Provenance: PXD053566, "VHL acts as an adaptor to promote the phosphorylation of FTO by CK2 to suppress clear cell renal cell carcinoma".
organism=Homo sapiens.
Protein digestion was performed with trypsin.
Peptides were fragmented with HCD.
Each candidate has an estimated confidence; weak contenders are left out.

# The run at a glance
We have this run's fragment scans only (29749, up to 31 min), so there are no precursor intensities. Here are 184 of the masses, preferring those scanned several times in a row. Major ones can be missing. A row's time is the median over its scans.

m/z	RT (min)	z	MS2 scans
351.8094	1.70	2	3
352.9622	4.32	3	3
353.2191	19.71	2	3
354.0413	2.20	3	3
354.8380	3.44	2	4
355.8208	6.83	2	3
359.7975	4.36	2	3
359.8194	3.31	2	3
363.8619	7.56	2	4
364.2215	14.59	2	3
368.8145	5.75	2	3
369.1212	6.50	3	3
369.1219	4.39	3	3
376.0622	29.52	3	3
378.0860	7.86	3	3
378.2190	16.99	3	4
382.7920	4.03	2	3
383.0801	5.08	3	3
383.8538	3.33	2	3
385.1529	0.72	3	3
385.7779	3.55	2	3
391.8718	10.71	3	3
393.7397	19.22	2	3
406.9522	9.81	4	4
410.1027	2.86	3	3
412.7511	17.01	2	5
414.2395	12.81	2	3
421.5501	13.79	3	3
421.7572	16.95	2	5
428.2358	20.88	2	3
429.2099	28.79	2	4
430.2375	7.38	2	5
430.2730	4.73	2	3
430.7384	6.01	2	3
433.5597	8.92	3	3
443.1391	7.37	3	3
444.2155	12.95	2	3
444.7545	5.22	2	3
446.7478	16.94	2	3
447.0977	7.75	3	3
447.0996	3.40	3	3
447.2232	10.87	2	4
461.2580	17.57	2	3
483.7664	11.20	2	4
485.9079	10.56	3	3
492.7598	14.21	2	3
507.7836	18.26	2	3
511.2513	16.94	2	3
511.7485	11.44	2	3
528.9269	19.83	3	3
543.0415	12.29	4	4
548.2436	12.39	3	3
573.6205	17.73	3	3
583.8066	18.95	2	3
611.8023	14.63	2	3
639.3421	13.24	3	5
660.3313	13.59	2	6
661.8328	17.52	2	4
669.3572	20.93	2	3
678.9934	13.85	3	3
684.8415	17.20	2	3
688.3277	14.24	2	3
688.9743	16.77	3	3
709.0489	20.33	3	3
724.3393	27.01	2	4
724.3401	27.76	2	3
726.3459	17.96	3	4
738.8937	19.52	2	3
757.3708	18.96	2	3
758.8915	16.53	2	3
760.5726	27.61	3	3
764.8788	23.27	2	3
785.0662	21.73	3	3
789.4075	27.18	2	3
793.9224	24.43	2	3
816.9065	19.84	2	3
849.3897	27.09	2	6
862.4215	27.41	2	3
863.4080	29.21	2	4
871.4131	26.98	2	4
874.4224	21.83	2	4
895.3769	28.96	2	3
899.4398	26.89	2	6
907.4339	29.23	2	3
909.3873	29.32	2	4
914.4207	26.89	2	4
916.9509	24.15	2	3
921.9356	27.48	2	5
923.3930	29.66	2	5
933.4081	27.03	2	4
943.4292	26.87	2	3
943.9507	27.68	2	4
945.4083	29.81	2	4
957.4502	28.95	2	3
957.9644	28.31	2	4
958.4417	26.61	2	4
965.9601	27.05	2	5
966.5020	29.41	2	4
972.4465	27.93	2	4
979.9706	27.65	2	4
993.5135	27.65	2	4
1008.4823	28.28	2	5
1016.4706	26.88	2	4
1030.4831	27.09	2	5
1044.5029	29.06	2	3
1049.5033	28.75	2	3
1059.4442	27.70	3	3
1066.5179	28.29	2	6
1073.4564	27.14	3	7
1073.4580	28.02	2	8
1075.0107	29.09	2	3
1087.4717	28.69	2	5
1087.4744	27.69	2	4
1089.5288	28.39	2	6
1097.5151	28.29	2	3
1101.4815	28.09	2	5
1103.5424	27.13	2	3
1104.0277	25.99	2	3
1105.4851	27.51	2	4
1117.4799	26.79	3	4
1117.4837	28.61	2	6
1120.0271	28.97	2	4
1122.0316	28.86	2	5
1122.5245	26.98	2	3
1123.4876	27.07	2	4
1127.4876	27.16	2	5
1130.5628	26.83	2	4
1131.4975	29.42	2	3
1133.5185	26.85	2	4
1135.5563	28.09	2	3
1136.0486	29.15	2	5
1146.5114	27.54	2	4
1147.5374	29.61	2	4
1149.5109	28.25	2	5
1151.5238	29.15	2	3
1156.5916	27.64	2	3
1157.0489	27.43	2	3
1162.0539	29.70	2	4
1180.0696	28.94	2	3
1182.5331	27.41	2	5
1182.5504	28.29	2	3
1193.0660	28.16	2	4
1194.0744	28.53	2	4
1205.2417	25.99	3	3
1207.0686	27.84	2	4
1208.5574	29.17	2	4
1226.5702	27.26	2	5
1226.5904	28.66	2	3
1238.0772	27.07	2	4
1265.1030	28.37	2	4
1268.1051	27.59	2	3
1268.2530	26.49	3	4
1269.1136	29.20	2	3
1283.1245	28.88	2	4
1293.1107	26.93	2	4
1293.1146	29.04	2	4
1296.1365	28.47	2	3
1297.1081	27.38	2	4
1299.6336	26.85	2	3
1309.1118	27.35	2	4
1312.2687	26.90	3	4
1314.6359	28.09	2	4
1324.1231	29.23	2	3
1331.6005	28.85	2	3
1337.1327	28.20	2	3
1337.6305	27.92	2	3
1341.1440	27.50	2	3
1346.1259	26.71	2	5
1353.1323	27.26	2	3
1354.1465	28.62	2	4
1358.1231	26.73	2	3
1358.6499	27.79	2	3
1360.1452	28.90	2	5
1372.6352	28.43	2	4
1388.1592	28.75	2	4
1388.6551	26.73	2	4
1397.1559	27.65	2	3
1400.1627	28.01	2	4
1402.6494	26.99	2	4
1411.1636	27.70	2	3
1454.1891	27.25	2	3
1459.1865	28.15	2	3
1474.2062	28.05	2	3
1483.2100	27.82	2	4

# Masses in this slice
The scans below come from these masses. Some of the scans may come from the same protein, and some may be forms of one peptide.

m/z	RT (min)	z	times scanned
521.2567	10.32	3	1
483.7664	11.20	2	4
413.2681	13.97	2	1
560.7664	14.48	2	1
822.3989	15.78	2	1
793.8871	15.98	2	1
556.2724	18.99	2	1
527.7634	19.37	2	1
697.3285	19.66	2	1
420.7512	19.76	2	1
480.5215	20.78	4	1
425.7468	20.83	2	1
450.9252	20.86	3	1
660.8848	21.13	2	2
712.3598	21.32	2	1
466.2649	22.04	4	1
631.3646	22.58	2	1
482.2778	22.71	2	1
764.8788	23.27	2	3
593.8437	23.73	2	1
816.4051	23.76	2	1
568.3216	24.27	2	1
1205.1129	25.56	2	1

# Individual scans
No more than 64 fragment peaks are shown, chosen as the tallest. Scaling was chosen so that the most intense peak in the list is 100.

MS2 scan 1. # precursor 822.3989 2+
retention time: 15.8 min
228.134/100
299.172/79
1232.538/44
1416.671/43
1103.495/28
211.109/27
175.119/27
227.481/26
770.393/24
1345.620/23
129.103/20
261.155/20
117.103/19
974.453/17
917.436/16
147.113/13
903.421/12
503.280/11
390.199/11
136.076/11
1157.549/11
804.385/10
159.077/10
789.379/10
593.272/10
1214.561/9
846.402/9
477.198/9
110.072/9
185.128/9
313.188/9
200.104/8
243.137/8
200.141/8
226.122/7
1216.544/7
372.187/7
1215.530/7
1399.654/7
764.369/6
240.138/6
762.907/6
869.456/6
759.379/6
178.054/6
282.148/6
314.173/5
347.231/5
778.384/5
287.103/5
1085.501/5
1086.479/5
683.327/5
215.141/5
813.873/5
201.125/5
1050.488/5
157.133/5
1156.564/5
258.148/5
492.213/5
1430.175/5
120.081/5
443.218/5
Leading candidate: VQALEEANND[Carbamidomethyl]LENK
Match confidence: 70%
Close rivals: none of these, probability 30%
From: Keratin, type I cytoskeletal 9 (KRT9, P35527) (or a close relative), a common contaminant, if the peptide is right
Annotation:
129.103: y1-H2O
147.113: y1
157.133: internal AL-CO
185.128: internal AL
200.104: internal QA
200.141: a2
211.109: b2-NH3
228.134: b2
261.155: y2
282.148: b3-NH3
299.172: b3
313.188: internal QAL
314.173: internal ALE
372.187: y3-H2O
390.199: y3
503.280: y4
789.379: y6
813.873: precursor-NH3(2+)
903.421: y7
974.453: y8
1085.501: y9-H2O
1086.479: y9-NH3
1103.495: y9
1215.530: y10-NH3
1232.538: y10
1345.620: y11
1399.654: y12-NH3
1416.671: y12

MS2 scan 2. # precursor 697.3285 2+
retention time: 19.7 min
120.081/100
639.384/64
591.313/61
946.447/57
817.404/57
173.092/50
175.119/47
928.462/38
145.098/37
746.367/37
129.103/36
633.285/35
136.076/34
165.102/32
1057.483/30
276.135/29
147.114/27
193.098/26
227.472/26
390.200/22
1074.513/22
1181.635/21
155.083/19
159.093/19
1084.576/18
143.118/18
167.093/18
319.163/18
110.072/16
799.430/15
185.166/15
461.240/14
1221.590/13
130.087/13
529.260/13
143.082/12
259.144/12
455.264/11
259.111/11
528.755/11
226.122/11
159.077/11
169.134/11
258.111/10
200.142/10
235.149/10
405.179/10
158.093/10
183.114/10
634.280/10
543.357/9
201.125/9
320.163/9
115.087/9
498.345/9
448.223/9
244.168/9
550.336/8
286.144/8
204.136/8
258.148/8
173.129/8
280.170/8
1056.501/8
Leading candidate: TAFQEALD[Carbamidomethyl]AAGDK
Match confidence: 90%
From: Thioredoxin (TXN, P10599)
Annotation:
115.087: internal AA-CO
120.081: imm F
129.103: y1-H2O
130.087: y1-NH3
143.082: internal AA
145.098: a2
147.114: y1
155.083: b2-H2O
173.092: b2
258.111: internal QE
258.148: internal LD[Carbamidomethyl]-CO
276.135: internal FQ
286.144: internal LD[Carbamidomethyl]
319.163: y3
320.163: b3
390.200: y4
405.179: internal FQE
448.223: b4
461.240: y5
528.755: y10-H2O(2+)
529.260: y10-H2O(2+) iso1
633.285: y6
746.367: y7
817.404: y8
946.447: y9
1056.501: y10-H2O
1057.483: b10-H2O
1074.513: y10
1221.590: y11

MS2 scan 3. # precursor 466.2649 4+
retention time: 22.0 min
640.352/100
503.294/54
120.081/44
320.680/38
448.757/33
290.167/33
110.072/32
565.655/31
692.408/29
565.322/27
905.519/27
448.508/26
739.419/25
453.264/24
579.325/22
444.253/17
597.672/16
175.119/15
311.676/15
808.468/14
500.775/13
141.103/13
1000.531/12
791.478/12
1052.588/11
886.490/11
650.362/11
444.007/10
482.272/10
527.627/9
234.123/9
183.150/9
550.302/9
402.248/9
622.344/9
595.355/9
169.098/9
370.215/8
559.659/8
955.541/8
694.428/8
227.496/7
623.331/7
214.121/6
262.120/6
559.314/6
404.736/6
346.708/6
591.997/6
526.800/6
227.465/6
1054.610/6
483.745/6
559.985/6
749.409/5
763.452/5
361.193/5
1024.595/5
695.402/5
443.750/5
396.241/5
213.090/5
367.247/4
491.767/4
Leading candidate: APIRPDIVNFVHTNLR
Match confidence: 99%
From: Large ribosomal subunit protein uL4 (RPL4, P36578)
Annotation:
110.072: imm H
120.081: imm F
141.103: a2
169.098: b2
175.119: y1
214.121: y5(3+)
234.123: internal NF-CO
262.120: internal NF
311.676: y5-H2O(2+)
320.680: y5(2+)
367.247: internal PIR
370.215: y6(2+)
402.248: y3
443.750: y7(2+)
448.508: y15(4+)
448.757: y15(4+) iso1
482.272: internal IRPD
491.767: y8-H2O(2+)
500.775: y8(2+)
503.294: y4
527.627: y13(3+)
550.302: y9(2+)
565.322: y14(3+)
565.655: y14(3+) iso1
579.325: internal PIRPD
597.672: y15(3+)
622.344: y5-H2O
623.331: y5-NH3
640.352: y5
650.362: b6
692.408: internal PIRPDI
739.419: y6
763.452: b7
886.490: y7
1000.531: y8

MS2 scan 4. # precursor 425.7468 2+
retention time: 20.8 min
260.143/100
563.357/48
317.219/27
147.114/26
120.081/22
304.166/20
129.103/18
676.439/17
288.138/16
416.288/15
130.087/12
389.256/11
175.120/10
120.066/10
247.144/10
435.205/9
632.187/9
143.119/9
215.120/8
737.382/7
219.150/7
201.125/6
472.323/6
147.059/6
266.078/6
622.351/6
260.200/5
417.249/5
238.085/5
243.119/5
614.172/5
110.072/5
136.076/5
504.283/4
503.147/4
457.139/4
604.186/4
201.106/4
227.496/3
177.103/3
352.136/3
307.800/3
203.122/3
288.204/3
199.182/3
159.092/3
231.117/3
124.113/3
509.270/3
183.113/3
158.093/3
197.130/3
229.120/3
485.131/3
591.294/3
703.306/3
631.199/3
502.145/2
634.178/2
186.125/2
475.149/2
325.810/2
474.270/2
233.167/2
Leading candidate: [Carbamyl]-MIFVGIK
Match confidence: 85%
Close rivals: none of these, probability 15%
From: Cytochrome c (CYCS, P99999)
Annotation:
120.081: imm F
129.103: y1-H2O
130.087: y1-NH3
147.059: a1
147.114: y1
219.150: internal FV-CO
247.144: internal FV
260.143: a2
260.200: y2
288.138: b2
304.166: internal FVG
317.219: y3
416.288: y4
417.249: internal IFVG
435.205: b3
563.357: y5
591.294: b5
676.439: y6

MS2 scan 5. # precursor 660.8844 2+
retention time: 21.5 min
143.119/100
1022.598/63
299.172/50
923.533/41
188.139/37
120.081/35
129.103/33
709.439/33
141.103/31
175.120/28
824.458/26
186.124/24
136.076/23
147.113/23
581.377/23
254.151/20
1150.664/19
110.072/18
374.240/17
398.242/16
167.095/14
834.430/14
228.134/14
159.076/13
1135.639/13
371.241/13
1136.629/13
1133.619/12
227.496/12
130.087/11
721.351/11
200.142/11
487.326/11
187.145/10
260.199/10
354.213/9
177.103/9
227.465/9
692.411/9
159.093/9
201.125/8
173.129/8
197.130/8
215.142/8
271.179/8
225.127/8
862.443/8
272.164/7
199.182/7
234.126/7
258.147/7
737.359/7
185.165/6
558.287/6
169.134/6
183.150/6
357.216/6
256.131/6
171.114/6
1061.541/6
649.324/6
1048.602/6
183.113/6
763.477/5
Leading candidate: [Carbamidomethyl]-KSDGIYIINLK
Match confidence: 75%
Close rivals: K[Carbamidomethyl]SDGIYIINLK, probability 15%
The fragments leave the site open.
From: Small ribosomal subunit protein uS2B (RPSA2, A0A8I5KQE6) (or a close relative)
Annotation for the leading candidate:
129.103: y1-H2O
130.087: y1-NH3
136.076: imm Y
147.113: y1
186.124: b1
256.131: b2-NH3
260.199: y2
357.216: y3-NH3
374.240: y3
487.326: y4
558.287: b5
721.351: b6
763.477: y6
834.430: b7
1048.602: y9
1061.541: b9
1135.639: y10

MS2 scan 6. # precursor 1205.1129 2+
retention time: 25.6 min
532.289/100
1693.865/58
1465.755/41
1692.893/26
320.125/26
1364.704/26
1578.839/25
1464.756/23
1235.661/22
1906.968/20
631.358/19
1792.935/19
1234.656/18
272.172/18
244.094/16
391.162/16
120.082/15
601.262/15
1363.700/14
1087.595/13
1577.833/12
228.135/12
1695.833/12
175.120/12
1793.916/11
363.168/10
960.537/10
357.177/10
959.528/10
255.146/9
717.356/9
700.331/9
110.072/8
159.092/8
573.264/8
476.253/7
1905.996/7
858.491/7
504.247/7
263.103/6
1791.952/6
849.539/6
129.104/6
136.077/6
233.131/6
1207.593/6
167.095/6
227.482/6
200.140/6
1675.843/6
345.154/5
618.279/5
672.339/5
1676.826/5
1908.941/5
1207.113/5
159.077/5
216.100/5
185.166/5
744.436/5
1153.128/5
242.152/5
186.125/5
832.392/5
Leading candidate: FDGALNVDLTEFQTNLVPYPR
Match confidence: 99%
From: Tubulin alpha-1B chain (TUBA1B, P68363) (or a close relative)
Annotation:
120.082: imm F
136.077: imm Y
175.120: y1
200.140: internal LN-CO
216.100: internal TN
228.135: internal LN
242.152: internal GAL
244.094: internal DGA
255.146: y2-NH3
263.103: b2
272.172: y2
320.125: b3
357.177: internal DGAL
363.168: a4
391.162: b4
476.253: a5
504.247: b5
532.289: y4
601.262: b6-NH3
618.279: b6
631.358: y5
700.331: b7-NH3
717.356: b7
744.436: y6
832.392: b8
858.491: y7
959.528: y8
960.537: y8 iso1
1087.595: y9
1234.656: y10
1235.661: y10 iso1
1363.700: y11
1464.756: y12
1577.833: y13
1675.843: y14-NH3
1692.893: y14
1791.952: y15
1905.996: y16

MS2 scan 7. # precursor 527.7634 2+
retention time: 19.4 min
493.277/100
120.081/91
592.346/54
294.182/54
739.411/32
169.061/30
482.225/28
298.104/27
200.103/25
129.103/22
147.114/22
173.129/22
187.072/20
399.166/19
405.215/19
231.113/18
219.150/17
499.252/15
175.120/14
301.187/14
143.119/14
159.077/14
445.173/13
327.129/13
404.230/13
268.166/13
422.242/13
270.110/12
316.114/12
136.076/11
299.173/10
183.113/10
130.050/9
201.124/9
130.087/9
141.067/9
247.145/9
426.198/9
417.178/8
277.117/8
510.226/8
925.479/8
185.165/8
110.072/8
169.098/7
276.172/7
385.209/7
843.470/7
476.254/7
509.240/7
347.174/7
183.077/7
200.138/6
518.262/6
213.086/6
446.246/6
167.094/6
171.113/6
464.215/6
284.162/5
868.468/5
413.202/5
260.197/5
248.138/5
Leading candidate: EGEFVAQFK
Match confidence: 99%
From: Proliferation-associated protein 2G4 (PA2G4, Q9UQ80)
Annotation:
120.081: imm F
129.103: y1-H2O
130.087: y1-NH3
143.119: internal VA-CO
147.114: y1
159.077: a2
169.061: b2-H2O
171.113: internal VA
187.072: b2
200.103: internal AQ
247.145: y4(2+)
276.172: y2-H2O
277.117: internal EF
294.182: y2
298.104: b3-H2O
299.173: internal VAQ
316.114: b3
347.174: internal AQF
404.230: y3-H2O
405.215: y3-NH3
422.242: y3
445.173: b4-H2O
476.254: y4-NH3
493.277: y4
592.346: y5
739.411: y6
925.479: y8

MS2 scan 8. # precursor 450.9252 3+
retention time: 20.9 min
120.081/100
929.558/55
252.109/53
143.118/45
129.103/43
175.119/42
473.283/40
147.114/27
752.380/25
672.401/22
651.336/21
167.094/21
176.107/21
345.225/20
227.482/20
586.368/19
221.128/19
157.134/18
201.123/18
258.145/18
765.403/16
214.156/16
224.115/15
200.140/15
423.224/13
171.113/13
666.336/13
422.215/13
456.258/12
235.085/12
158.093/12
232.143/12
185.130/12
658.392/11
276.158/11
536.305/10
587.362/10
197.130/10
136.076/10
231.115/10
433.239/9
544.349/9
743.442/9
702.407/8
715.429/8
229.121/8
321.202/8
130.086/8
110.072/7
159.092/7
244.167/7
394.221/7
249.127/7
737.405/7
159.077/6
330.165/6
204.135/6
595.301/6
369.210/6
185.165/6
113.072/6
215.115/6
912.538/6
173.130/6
Leading candidate: AVGH[Carbamidomethyl]PFVIQLGR
Match confidence: 50%
Close rivals: [Carbamidomethyl]-AVGHPFVIQLGR, probability 25%; none of these, probability 25%
The fragments leave the site open.
From: Exportin-1 (XPO1, O14980), if the peptide is right
Annotation for the leading candidate:
110.072: imm H
120.081: imm F
143.118: a2
158.093: y1-NH3
171.113: b2
175.119: y1
200.140: a3
215.115: y2-NH3
224.115: internal GH[Carbamidomethyl]-CO
232.143: y2
252.109: internal GH[Carbamidomethyl]
345.225: y3
394.221: a4
422.215: b4
456.258: y4-NH3
473.283: y4
586.368: y5
666.336: b6
737.405: a7
765.403: b7
912.538: y8-NH3
929.558: y8

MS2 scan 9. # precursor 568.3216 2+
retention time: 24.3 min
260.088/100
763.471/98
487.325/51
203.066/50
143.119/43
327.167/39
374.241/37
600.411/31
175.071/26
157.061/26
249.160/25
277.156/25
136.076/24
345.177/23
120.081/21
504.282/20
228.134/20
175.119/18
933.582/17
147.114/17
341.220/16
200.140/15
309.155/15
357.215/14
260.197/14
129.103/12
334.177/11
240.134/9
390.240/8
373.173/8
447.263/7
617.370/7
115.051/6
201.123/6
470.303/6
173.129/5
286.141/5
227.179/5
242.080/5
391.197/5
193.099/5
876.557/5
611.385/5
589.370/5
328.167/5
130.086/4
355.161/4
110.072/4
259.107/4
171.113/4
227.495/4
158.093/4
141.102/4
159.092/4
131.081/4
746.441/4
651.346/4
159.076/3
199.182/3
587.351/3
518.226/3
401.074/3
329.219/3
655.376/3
Leading candidate: SDGIYIINLK
Match confidence: 99%
From: Small ribosomal subunit protein uS2B (RPSA2, A0A8I5KQE6) (or a close relative)
Annotation:
129.103: y1-H2O
130.086: y1-NH3
136.076: imm Y
143.119: internal GI-CO
147.114: y1
171.113: internal GI
175.071: a2
200.140: internal IN-CO
203.066: b2
228.134: internal IN
242.080: b3-H2O
249.160: internal IY-CO
260.088: b3
260.197: y2
277.156: internal IY
286.141: internal DGI
334.177: internal GIY
341.220: internal IIN
345.177: a4
355.161: b4-H2O
357.215: y3-NH3
373.173: b4
374.241: y3
390.240: internal IYI
447.263: internal GIYI
470.303: y4-NH3
487.325: y4
504.282: internal YIIN
518.226: b5-H2O
600.411: y5
746.441: y6-NH3
763.471: y6
876.557: y7
933.582: y8

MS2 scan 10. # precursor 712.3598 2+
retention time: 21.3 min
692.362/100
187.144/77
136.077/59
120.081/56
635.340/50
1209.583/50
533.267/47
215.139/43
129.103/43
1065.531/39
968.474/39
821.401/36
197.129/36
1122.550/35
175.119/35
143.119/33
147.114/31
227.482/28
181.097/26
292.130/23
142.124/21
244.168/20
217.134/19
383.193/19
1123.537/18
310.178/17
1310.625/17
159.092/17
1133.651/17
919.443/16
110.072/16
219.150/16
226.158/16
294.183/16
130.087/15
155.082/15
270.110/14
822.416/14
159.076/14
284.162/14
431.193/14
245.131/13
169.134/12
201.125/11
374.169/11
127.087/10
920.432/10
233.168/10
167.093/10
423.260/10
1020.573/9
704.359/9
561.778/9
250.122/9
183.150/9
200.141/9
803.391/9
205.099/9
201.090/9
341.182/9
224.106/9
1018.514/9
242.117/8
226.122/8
Leading candidate: ITSGPFEPD[Carbamidomethyl]LYK
Match confidence: 45%
Close rivals: ITSGPFE[Carbamidomethyl]PDLYK, probability 25%; none of these, probability 30%
The fragments leave the site open.
From: Proliferation-associated protein 2G4 (PA2G4, Q9UQ80), if the peptide is right
Annotation for the leading candidate:
120.081: imm F
127.087: internal GP-CO
129.103: y1-H2O
130.087: y1-NH3
136.077: imm Y
147.114: y1
155.082: internal GP
187.144: a2
197.129: b2-H2O
215.139: b2
217.134: internal PF-CO
245.131: internal PF
270.110: internal PD[Carbamidomethyl]
284.162: b3-H2O
310.178: y2
341.182: b4-H2O
374.169: internal PFE
383.193: internal PD[Carbamidomethyl]L
423.260: y3
431.193: internal GPFE
533.267: y8(2+)
561.778: y9(2+)
692.362: y5
803.391: y6-H2O
821.401: y6
968.474: y7
1065.531: y8
1122.550: y9
1209.583: y10
1310.625: y11

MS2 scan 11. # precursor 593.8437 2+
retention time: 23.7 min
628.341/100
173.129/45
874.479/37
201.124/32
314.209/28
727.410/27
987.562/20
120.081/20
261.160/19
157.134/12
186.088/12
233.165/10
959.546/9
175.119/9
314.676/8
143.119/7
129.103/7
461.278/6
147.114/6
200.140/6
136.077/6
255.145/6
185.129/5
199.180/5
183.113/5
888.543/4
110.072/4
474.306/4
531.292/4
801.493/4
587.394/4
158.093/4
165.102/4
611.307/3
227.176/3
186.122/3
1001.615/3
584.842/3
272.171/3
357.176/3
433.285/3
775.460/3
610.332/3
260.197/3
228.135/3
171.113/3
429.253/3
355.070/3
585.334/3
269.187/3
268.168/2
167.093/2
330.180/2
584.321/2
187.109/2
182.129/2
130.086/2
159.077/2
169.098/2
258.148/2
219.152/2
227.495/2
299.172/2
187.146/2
Leading candidate: QVSD[Carbamidomethyl]LISVLR
Match confidence: 25%
Close rivals: [Carbamidomethyl]-QVSDLISVLR, probability 10%; none of these, probability 65%
The fragments leave the site open.
From: Probable ATP-dependent RNA helicase DDX5 (DDX5, P17844), if the peptide is right
Annotation for the leading candidate:
158.093: y1-NH3
175.119: y1
200.140: a2
228.135: b2
474.306: y4
584.842: precursor-H2O(2+)
585.334: precursor-NH3(2+)
587.394: y5

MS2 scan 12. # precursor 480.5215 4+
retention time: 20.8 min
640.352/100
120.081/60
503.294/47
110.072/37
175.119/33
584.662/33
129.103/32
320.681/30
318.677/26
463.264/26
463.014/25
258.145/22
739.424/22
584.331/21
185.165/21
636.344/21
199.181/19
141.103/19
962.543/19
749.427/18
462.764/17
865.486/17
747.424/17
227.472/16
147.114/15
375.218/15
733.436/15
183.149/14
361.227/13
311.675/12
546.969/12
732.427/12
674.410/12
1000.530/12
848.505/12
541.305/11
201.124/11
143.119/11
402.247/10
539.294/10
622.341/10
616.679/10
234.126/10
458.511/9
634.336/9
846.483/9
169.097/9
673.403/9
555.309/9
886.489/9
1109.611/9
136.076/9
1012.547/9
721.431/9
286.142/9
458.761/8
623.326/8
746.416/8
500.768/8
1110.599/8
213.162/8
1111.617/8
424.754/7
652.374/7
Leading candidate: APIRPD[Carbamidomethyl]IVNFVHTNLR
Match confidence: 40%
Close rivals: [Carbamidomethyl]-APIRPDIVNFVHTNLR, probability 25%; none of these, probability 35%
The fragments leave the site open.
From: Large ribosomal subunit protein uL4 (RPL4, P36578), if the peptide is right
Annotation for the leading candidate:
110.072: imm H
120.081: imm F
141.103: a2
169.097: b2
175.119: y1
185.165: internal IV-CO
213.162: internal IV
258.145: internal D[Carbamidomethyl]I-CO
286.142: internal D[Carbamidomethyl]I
311.675: y5-H2O(2+)
320.681: y5(2+)
402.247: y3
462.764: y15(4+)
463.014: y15(4+) iso1
463.264: y15(4+) iso2
500.768: y8(2+)
503.294: y4
539.294: internal IRPD[Carbamidomethyl]
541.305: y9-H2O(2+)
584.331: y14(3+)
584.662: y14(3+) iso1
616.679: y15(3+)
622.341: y5-H2O
623.326: y5-NH3
636.344: internal PIRPD[Carbamidomethyl]
640.352: y5
739.424: y6
749.427: internal PIRPD[Carbamidomethyl]I
886.489: y7
1000.530: y8

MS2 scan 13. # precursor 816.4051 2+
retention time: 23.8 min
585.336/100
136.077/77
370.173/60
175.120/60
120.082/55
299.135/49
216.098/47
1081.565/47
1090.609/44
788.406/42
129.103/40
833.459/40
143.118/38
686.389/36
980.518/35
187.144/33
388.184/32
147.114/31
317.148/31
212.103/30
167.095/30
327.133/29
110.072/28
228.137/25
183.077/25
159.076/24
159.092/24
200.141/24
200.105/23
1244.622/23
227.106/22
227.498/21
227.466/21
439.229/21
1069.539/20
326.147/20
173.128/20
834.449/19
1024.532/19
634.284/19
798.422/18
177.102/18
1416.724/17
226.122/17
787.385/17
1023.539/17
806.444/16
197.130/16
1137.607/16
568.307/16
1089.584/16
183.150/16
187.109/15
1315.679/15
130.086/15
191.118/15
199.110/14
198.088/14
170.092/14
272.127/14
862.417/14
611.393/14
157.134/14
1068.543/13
Leading candidate: [Carbamidomethyl]-TGTAYTFFTPNNIK
Match confidence: 80%
Close rivals: none of these, probability 20%
From: Probable ATP-dependent RNA helicase DDX5 (DDX5, P17844), if the peptide is right
Annotation:
120.082: imm F
129.103: y1-H2O
130.086: y1-NH3
136.077: imm Y
147.114: y1
159.076: b1
198.088: b2-H2O
199.110: internal TP
200.141: internal NI-CO
212.103: internal PN
216.098: b2
228.137: internal NI
299.135: b3-H2O
317.148: b3
326.147: internal PNN
370.173: b4-H2O
388.184: b4
439.229: internal PNNI
568.307: y5-NH3
585.336: y5
634.284: b6-H2O
686.389: y6
833.459: y7
980.518: y8
1081.565: y9
1244.622: y10
1315.679: y11
1416.724: y12

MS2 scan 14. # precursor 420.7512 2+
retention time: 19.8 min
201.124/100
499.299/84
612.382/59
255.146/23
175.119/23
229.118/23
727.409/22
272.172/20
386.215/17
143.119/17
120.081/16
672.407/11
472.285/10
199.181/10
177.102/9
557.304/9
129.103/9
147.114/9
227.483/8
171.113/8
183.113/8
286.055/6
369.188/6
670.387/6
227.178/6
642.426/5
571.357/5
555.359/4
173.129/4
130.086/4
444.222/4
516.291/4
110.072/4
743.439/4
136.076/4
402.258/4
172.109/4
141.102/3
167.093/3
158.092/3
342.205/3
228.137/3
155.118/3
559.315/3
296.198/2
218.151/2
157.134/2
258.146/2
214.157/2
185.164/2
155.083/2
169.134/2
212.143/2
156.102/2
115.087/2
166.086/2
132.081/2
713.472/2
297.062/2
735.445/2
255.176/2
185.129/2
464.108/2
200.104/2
Leading candidate: IGLLD[Carbamidomethyl]PR
Match confidence: 90%
From: Splicing factor 3A subunit 1 (SF3A1, Q15459)
Annotation:
143.119: a2
158.092: y1-NH3
171.113: b2
175.119: y1
255.146: y2-NH3
272.172: y2
444.222: y3
557.304: y4
670.387: y5
727.409: y6
Probably co-isolated: DLILNPR [z=2] - b2 229.118, b3 342.205, y3 386.215, y4 499.299, y5 612.382

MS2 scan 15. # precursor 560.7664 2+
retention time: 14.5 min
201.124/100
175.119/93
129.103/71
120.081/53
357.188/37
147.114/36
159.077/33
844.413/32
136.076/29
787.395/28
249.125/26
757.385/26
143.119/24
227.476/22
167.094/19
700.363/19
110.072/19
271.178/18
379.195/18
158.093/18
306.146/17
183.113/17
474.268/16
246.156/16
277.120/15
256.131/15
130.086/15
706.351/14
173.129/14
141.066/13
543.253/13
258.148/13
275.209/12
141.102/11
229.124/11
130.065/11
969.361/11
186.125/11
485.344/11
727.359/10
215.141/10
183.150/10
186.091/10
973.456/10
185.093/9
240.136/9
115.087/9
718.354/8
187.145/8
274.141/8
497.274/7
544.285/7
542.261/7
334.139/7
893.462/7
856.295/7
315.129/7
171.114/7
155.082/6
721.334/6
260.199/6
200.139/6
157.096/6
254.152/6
Leading candidate: FESPE[Carbamidomethyl]VAER
Match confidence: 65%
Close rivals: FE[Carbamidomethyl]SPEVAER, probability 5%; none of these, probability 30%
The fragments leave the site open.
From: Heterogeneous nuclear ribonucleoprotein M (HNRNPM, P52272), if the peptide is right
Annotation for the leading candidate:
120.081: imm F
158.093: y1-NH3
175.119: y1
229.124: y4-NH3(2+)
249.125: a2
277.120: b2
357.188: y3-H2O
379.195: y6(2+)
474.268: y4
757.385: y6
844.413: y7
973.456: y8

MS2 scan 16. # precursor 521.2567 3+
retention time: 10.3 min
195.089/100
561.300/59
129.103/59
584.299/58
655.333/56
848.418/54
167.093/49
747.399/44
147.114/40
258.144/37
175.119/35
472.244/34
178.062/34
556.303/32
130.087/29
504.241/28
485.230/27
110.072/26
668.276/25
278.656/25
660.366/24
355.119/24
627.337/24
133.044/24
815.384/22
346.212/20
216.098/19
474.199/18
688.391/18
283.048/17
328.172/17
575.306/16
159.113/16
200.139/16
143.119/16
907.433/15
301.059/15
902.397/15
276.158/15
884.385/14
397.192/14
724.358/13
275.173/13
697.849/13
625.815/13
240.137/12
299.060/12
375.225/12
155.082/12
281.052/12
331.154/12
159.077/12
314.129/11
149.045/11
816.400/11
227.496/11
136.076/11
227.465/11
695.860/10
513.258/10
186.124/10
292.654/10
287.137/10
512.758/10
Leading candidate: [Carbamyl]-MRPGVAC[Carbamidomethyl]SVSQAQK
Match confidence: 85%
Close rivals: none of these, probability 15%
From: Large ribosomal subunit protein uL6 (RPL9, P32969)
Annotation:
129.103: y1-H2O
130.087: y1-NH3
133.044: imm C(cam)
147.114: y1
258.144: y2-NH3
275.173: y2
287.137: internal SQA
292.654: b5(2+)
314.129: b2-NH3
328.172: b6(2+)
331.154: b2
346.212: y3
485.230: b4
556.303: a5
561.300: y5
584.299: b5
627.337: a6
655.333: b6
660.366: y6
747.399: y7
884.385: b8-H2O
902.397: b8
907.433: y8

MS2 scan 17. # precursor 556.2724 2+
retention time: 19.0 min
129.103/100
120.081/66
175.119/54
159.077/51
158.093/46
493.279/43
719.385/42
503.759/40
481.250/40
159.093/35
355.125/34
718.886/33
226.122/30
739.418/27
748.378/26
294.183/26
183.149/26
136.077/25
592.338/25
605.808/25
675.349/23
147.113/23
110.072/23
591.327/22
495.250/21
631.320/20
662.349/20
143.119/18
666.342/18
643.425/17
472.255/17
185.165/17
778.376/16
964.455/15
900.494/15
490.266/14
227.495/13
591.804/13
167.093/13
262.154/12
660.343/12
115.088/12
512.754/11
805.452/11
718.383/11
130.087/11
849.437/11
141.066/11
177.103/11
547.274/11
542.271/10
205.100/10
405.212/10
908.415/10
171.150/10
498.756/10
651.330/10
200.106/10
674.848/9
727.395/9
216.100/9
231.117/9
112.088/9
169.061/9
Against scan 7, this peptide measures about 57.02 Da heavier. Shared peaks include that scan's y1, y2, y4 and y6.
Leading candidate: EGE[Carbamidomethyl]FVAQFK
Match confidence: 65%
Close rivals: E[Carbamidomethyl]GEFVAQFK, probability 10%; none of these, probability 25%
The fragments leave the site open.
From: Proliferation-associated protein 2G4 (PA2G4, Q9UQ80), if the peptide is right
Annotation for the leading candidate:
120.081: imm F
129.103: y1-H2O
130.087: y1-NH3
147.113: y1
159.077: a2
169.061: b2-H2O
294.183: y2
355.125: b3-H2O
405.212: y3-NH3
493.279: y4
547.274: precursor-H2O(2+)
739.418: y6

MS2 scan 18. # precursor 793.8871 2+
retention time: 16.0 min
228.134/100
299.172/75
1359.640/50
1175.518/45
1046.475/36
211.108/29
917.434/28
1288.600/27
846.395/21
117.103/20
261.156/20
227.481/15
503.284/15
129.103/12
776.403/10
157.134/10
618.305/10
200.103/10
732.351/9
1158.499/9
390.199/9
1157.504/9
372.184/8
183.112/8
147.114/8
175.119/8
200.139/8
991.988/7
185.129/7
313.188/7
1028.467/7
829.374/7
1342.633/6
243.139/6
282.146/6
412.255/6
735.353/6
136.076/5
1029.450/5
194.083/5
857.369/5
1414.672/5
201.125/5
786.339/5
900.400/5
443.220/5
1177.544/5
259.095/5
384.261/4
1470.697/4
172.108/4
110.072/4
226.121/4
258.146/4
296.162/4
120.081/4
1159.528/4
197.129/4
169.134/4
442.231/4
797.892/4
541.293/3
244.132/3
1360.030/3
Leading candidate: VQALEEANNDLENK
Match confidence: 99%
From: Keratin, type I cytoskeletal 9 (KRT9, P35527) (or a close relative), a common contaminant
Annotation:
129.103: y1-H2O
147.114: y1
157.134: internal AL-CO
172.108: internal QA-CO
185.129: internal AL
200.103: internal QA
200.139: a2
211.108: b2-NH3
228.134: b2
244.132: y2-NH3
259.095: internal EE
261.156: y2
282.146: b3-NH3
299.172: b3
313.188: internal QAL
372.184: y3-H2O
384.261: a4
390.199: y3
412.255: b4
442.231: internal QALE
503.284: y4
541.293: b5
618.305: y5
732.351: y6
735.353: y13-H2O(2+)
829.374: y7-NH3
846.395: y7
900.400: y8-NH3
917.434: y8
1028.467: y9-H2O
1029.450: y9-NH3
1046.475: y9
1157.504: y10-H2O
1158.499: y10-NH3
1175.518: y10
1288.600: y11
1359.640: y12

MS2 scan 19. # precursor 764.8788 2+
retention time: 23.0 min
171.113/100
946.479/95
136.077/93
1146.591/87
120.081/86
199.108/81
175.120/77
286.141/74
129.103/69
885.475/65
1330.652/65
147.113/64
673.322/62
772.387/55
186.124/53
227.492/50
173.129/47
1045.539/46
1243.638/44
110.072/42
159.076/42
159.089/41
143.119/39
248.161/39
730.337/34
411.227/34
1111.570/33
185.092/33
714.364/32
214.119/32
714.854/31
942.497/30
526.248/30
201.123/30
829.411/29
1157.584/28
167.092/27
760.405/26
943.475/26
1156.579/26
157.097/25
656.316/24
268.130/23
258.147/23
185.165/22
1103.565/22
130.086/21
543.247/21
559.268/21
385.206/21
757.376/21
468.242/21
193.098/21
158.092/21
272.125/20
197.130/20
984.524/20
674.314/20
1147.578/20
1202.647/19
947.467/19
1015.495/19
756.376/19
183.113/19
Leading candidate: TPSSD[Carbamidomethyl]VLVFDYTK
Match confidence: 70%
Close rivals: none of these, probability 30%
From: Histone-binding protein RBBP4 (RBBP4, Q09028) (or a close relative), if the peptide is right
Annotation:
120.081: imm F
129.103: y1-H2O
130.086: y1-NH3
136.077: imm Y
147.113: y1
157.097: internal PS-CO
171.113: a2
185.092: internal PS
199.108: b2
248.161: y2
258.147: a3
268.130: b3-H2O
272.125: internal D[Carbamidomethyl]V
286.141: b3
385.206: internal D[Carbamidomethyl]VL
411.227: y3
526.248: y4
543.247: internal PSSD[Carbamidomethyl]V
673.322: y5
714.364: y12(2+)
756.376: precursor-NH3(2+)
757.376: b7
772.387: y6
885.475: y7
984.524: y8
1156.579: y9
1157.584: y9 iso1
1243.638: y10
1330.652: y11

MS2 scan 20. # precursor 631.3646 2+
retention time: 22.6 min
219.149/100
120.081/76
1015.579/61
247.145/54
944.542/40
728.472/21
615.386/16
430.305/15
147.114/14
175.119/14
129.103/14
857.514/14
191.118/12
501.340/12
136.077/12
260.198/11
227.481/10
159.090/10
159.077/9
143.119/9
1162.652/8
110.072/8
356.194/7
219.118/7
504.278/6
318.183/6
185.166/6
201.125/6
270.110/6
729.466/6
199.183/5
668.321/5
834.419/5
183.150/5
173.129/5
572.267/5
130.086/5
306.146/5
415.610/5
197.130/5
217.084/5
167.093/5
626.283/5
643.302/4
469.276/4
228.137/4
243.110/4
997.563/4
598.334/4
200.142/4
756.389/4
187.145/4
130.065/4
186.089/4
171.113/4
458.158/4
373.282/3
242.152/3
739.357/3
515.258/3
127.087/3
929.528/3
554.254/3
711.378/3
Leading candidate: VFASELNAGIIK
Match confidence: 99%
From: Leucine--tRNA ligase, cytoplasmic (LARS1, Q9P2J5)
Annotation:
120.081: imm F
129.103: y1-H2O
130.086: y1-NH3
143.119: internal GI-CO
147.114: y1
159.077: internal AS
171.113: internal GI
186.089: internal NA
200.142: internal LN-CO
217.084: internal SE
219.149: a2
228.137: internal LN
242.152: internal AGI
243.110: internal NAG
247.145: b2
260.198: y2
306.146: internal FAS
318.183: b3
356.194: internal LNAG
373.282: y3
430.305: y4
501.340: y5
615.386: y6
728.472: y7
857.514: y8
944.542: y9
1015.579: y10
1162.652: y11

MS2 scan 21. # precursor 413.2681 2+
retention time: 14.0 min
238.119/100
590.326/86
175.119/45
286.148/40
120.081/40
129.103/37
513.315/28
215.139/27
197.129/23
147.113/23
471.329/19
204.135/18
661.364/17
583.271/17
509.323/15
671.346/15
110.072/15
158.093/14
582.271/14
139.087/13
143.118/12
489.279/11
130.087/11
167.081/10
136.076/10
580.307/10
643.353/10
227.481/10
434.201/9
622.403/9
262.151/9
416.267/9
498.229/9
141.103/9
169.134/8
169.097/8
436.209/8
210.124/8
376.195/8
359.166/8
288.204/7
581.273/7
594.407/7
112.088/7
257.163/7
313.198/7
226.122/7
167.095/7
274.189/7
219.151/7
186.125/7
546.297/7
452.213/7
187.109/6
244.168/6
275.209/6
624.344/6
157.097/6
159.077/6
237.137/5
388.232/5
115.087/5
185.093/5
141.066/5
Leading candidate: [Carbamidomethyl]-RVPVLGK
Match confidence: 35%
Close rivals: none of these, probability 65%
From: Leucine--tRNA ligase, cytoplasmic (LARS1, Q9P2J5), if the peptide is right
Annotation:
112.088: imm R-NH3
129.103: y1-H2O
130.087: y1-NH3
147.113: y1
186.125: y2-H2O
187.109: y2-NH3
204.135: y2
313.198: b2
509.323: b4
594.407: a5
622.403: b5

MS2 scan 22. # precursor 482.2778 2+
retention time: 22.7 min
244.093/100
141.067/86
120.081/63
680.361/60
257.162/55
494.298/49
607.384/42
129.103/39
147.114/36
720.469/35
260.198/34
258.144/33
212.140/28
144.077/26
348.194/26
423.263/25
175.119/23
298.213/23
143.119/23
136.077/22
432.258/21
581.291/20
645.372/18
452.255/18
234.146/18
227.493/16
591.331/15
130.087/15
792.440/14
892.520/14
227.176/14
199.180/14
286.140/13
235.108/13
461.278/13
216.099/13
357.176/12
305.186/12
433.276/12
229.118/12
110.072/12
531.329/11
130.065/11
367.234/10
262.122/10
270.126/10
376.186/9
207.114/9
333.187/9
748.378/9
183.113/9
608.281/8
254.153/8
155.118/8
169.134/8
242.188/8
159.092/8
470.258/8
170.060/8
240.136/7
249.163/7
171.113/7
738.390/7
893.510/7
Leading candidate: AD[Carbamidomethyl]LIAYLK
Match confidence: 70%
Close rivals: [Carbamidomethyl]-ADLIAYLK, probability 20%
The fragments leave the site open.
From: Cytochrome c (CYCS, P99999)
Annotation for the leading candidate:
129.103: y1-H2O
130.087: y1-NH3
136.077: imm Y
147.114: y1
216.099: a2
242.188: y2-H2O
244.093: b2
260.198: y2
298.213: internal LIA
348.194: internal IAY
357.176: b3
423.263: y3
452.255: b4-H2O
461.278: internal LIAY
470.258: b4
494.298: y4
607.384: y5
720.469: y6
892.520: y7

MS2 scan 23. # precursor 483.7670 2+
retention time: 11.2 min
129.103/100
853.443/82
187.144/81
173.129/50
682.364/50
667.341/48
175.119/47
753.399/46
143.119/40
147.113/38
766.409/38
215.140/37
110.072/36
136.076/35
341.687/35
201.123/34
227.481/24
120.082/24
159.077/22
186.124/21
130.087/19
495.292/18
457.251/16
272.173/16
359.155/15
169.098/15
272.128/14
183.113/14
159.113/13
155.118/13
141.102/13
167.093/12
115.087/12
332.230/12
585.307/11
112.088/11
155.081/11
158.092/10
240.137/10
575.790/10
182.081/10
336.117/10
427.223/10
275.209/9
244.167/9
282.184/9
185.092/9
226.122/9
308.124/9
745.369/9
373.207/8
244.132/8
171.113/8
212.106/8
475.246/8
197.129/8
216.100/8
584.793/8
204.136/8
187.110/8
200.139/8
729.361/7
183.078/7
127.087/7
Leading candidate: LSVD[Carbamidomethyl]YGKK
Match confidence: 90%
From: Tubulin alpha-1B chain (TUBA1B, P68363) (or a close relative)
Annotation:
129.103: y1-H2O
130.087: y1-NH3
136.076: imm Y
147.113: y1
173.129: a2
183.113: b2-H2O
201.123: b2
275.209: y2
282.184: b3-H2O
332.230: y3
359.155: internal SVD[Carbamidomethyl]
427.223: y7(2+)
475.246: precursor-NH3(2+)
495.292: y4
667.341: y5
766.409: y6
853.443: y7

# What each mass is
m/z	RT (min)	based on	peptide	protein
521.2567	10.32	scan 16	[Carbamyl]-MRPGVAC[Carbamidomethyl]SVSQAQK	RPL9
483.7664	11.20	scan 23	LSVD[Carbamidomethyl]YGKK	TUBA1B (or a close relative)
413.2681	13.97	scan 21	[Carbamidomethyl]-RVPVLGK (only a guess)	LARS1, if the peptide is right
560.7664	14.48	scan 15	FESPE[Carbamidomethyl]VAER (uncertain)	HNRNPM, if the peptide is right
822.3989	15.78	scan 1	VQALEEANND[Carbamidomethyl]LENK (uncertain)	KRT9 (or a close relative), a contaminant, if the peptide is right
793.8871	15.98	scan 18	VQALEEANNDLENK	KRT9 (or a close relative), a contaminant
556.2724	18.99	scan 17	EGE[Carbamidomethyl]FVAQFK (uncertain)	PA2G4, if the peptide is right
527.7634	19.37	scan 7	EGEFVAQFK	PA2G4
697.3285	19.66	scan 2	TAFQEALD[Carbamidomethyl]AAGDK	TXN
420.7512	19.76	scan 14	IGLLD[Carbamidomethyl]PR	SF3A1
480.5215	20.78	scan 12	APIRPD[Carbamidomethyl]IVNFVHTNLR (only a guess)	RPL4, if the peptide is right
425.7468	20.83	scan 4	[Carbamyl]-MIFVGIK	CYCS
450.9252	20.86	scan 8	AVGH[Carbamidomethyl]PFVIQLGR (only a guess)	XPO1, if the peptide is right
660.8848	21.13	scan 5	[Carbamidomethyl]-KSDGIYIINLK (site uncertain)	RPSA2 (or a close relative)
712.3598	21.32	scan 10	ITSGPFEPD[Carbamidomethyl]LYK (only a guess)	PA2G4, if the peptide is right
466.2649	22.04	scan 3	APIRPDIVNFVHTNLR	RPL4
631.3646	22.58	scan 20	VFASELNAGIIK	LARS1
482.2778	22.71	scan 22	AD[Carbamidomethyl]LIAYLK (site uncertain)	CYCS
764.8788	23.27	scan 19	TPSSD[Carbamidomethyl]VLVFDYTK (uncertain)	RBBP4 (or a close relative), if the peptide is right
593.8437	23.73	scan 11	QVSD[Carbamidomethyl]LISVLR (only a guess)	DDX5, if the peptide is right
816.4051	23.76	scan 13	[Carbamidomethyl]-TGTAYTFFTPNNIK (uncertain)	DDX5, if the peptide is right
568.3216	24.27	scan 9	SDGIYIINLK	RPSA2 (or a close relative)
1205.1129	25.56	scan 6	FDGALNVDLTEFQTNLVPYPR	TUBA1B (or a close relative)

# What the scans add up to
- Scans 4 and 22: 2 peptides of Cytochrome c (CYCS, P99999). These scans cover residues 81-87 and 93-100 of its 105 residues.
- Scans 5 and 9: 2 peptides of Small ribosomal subunit protein uS2B (RPSA2, A0A8I5KQE6). These scans cover residues 42-52 of its 295 residues. Each could also come from a close relative.
- Scans 6 and 23: 2 peptides of Tubulin alpha-1B chain (TUBA1B, P68363). These scans cover residues 157-164 and 244-264 of its 451 residues. Each could also come from a close relative.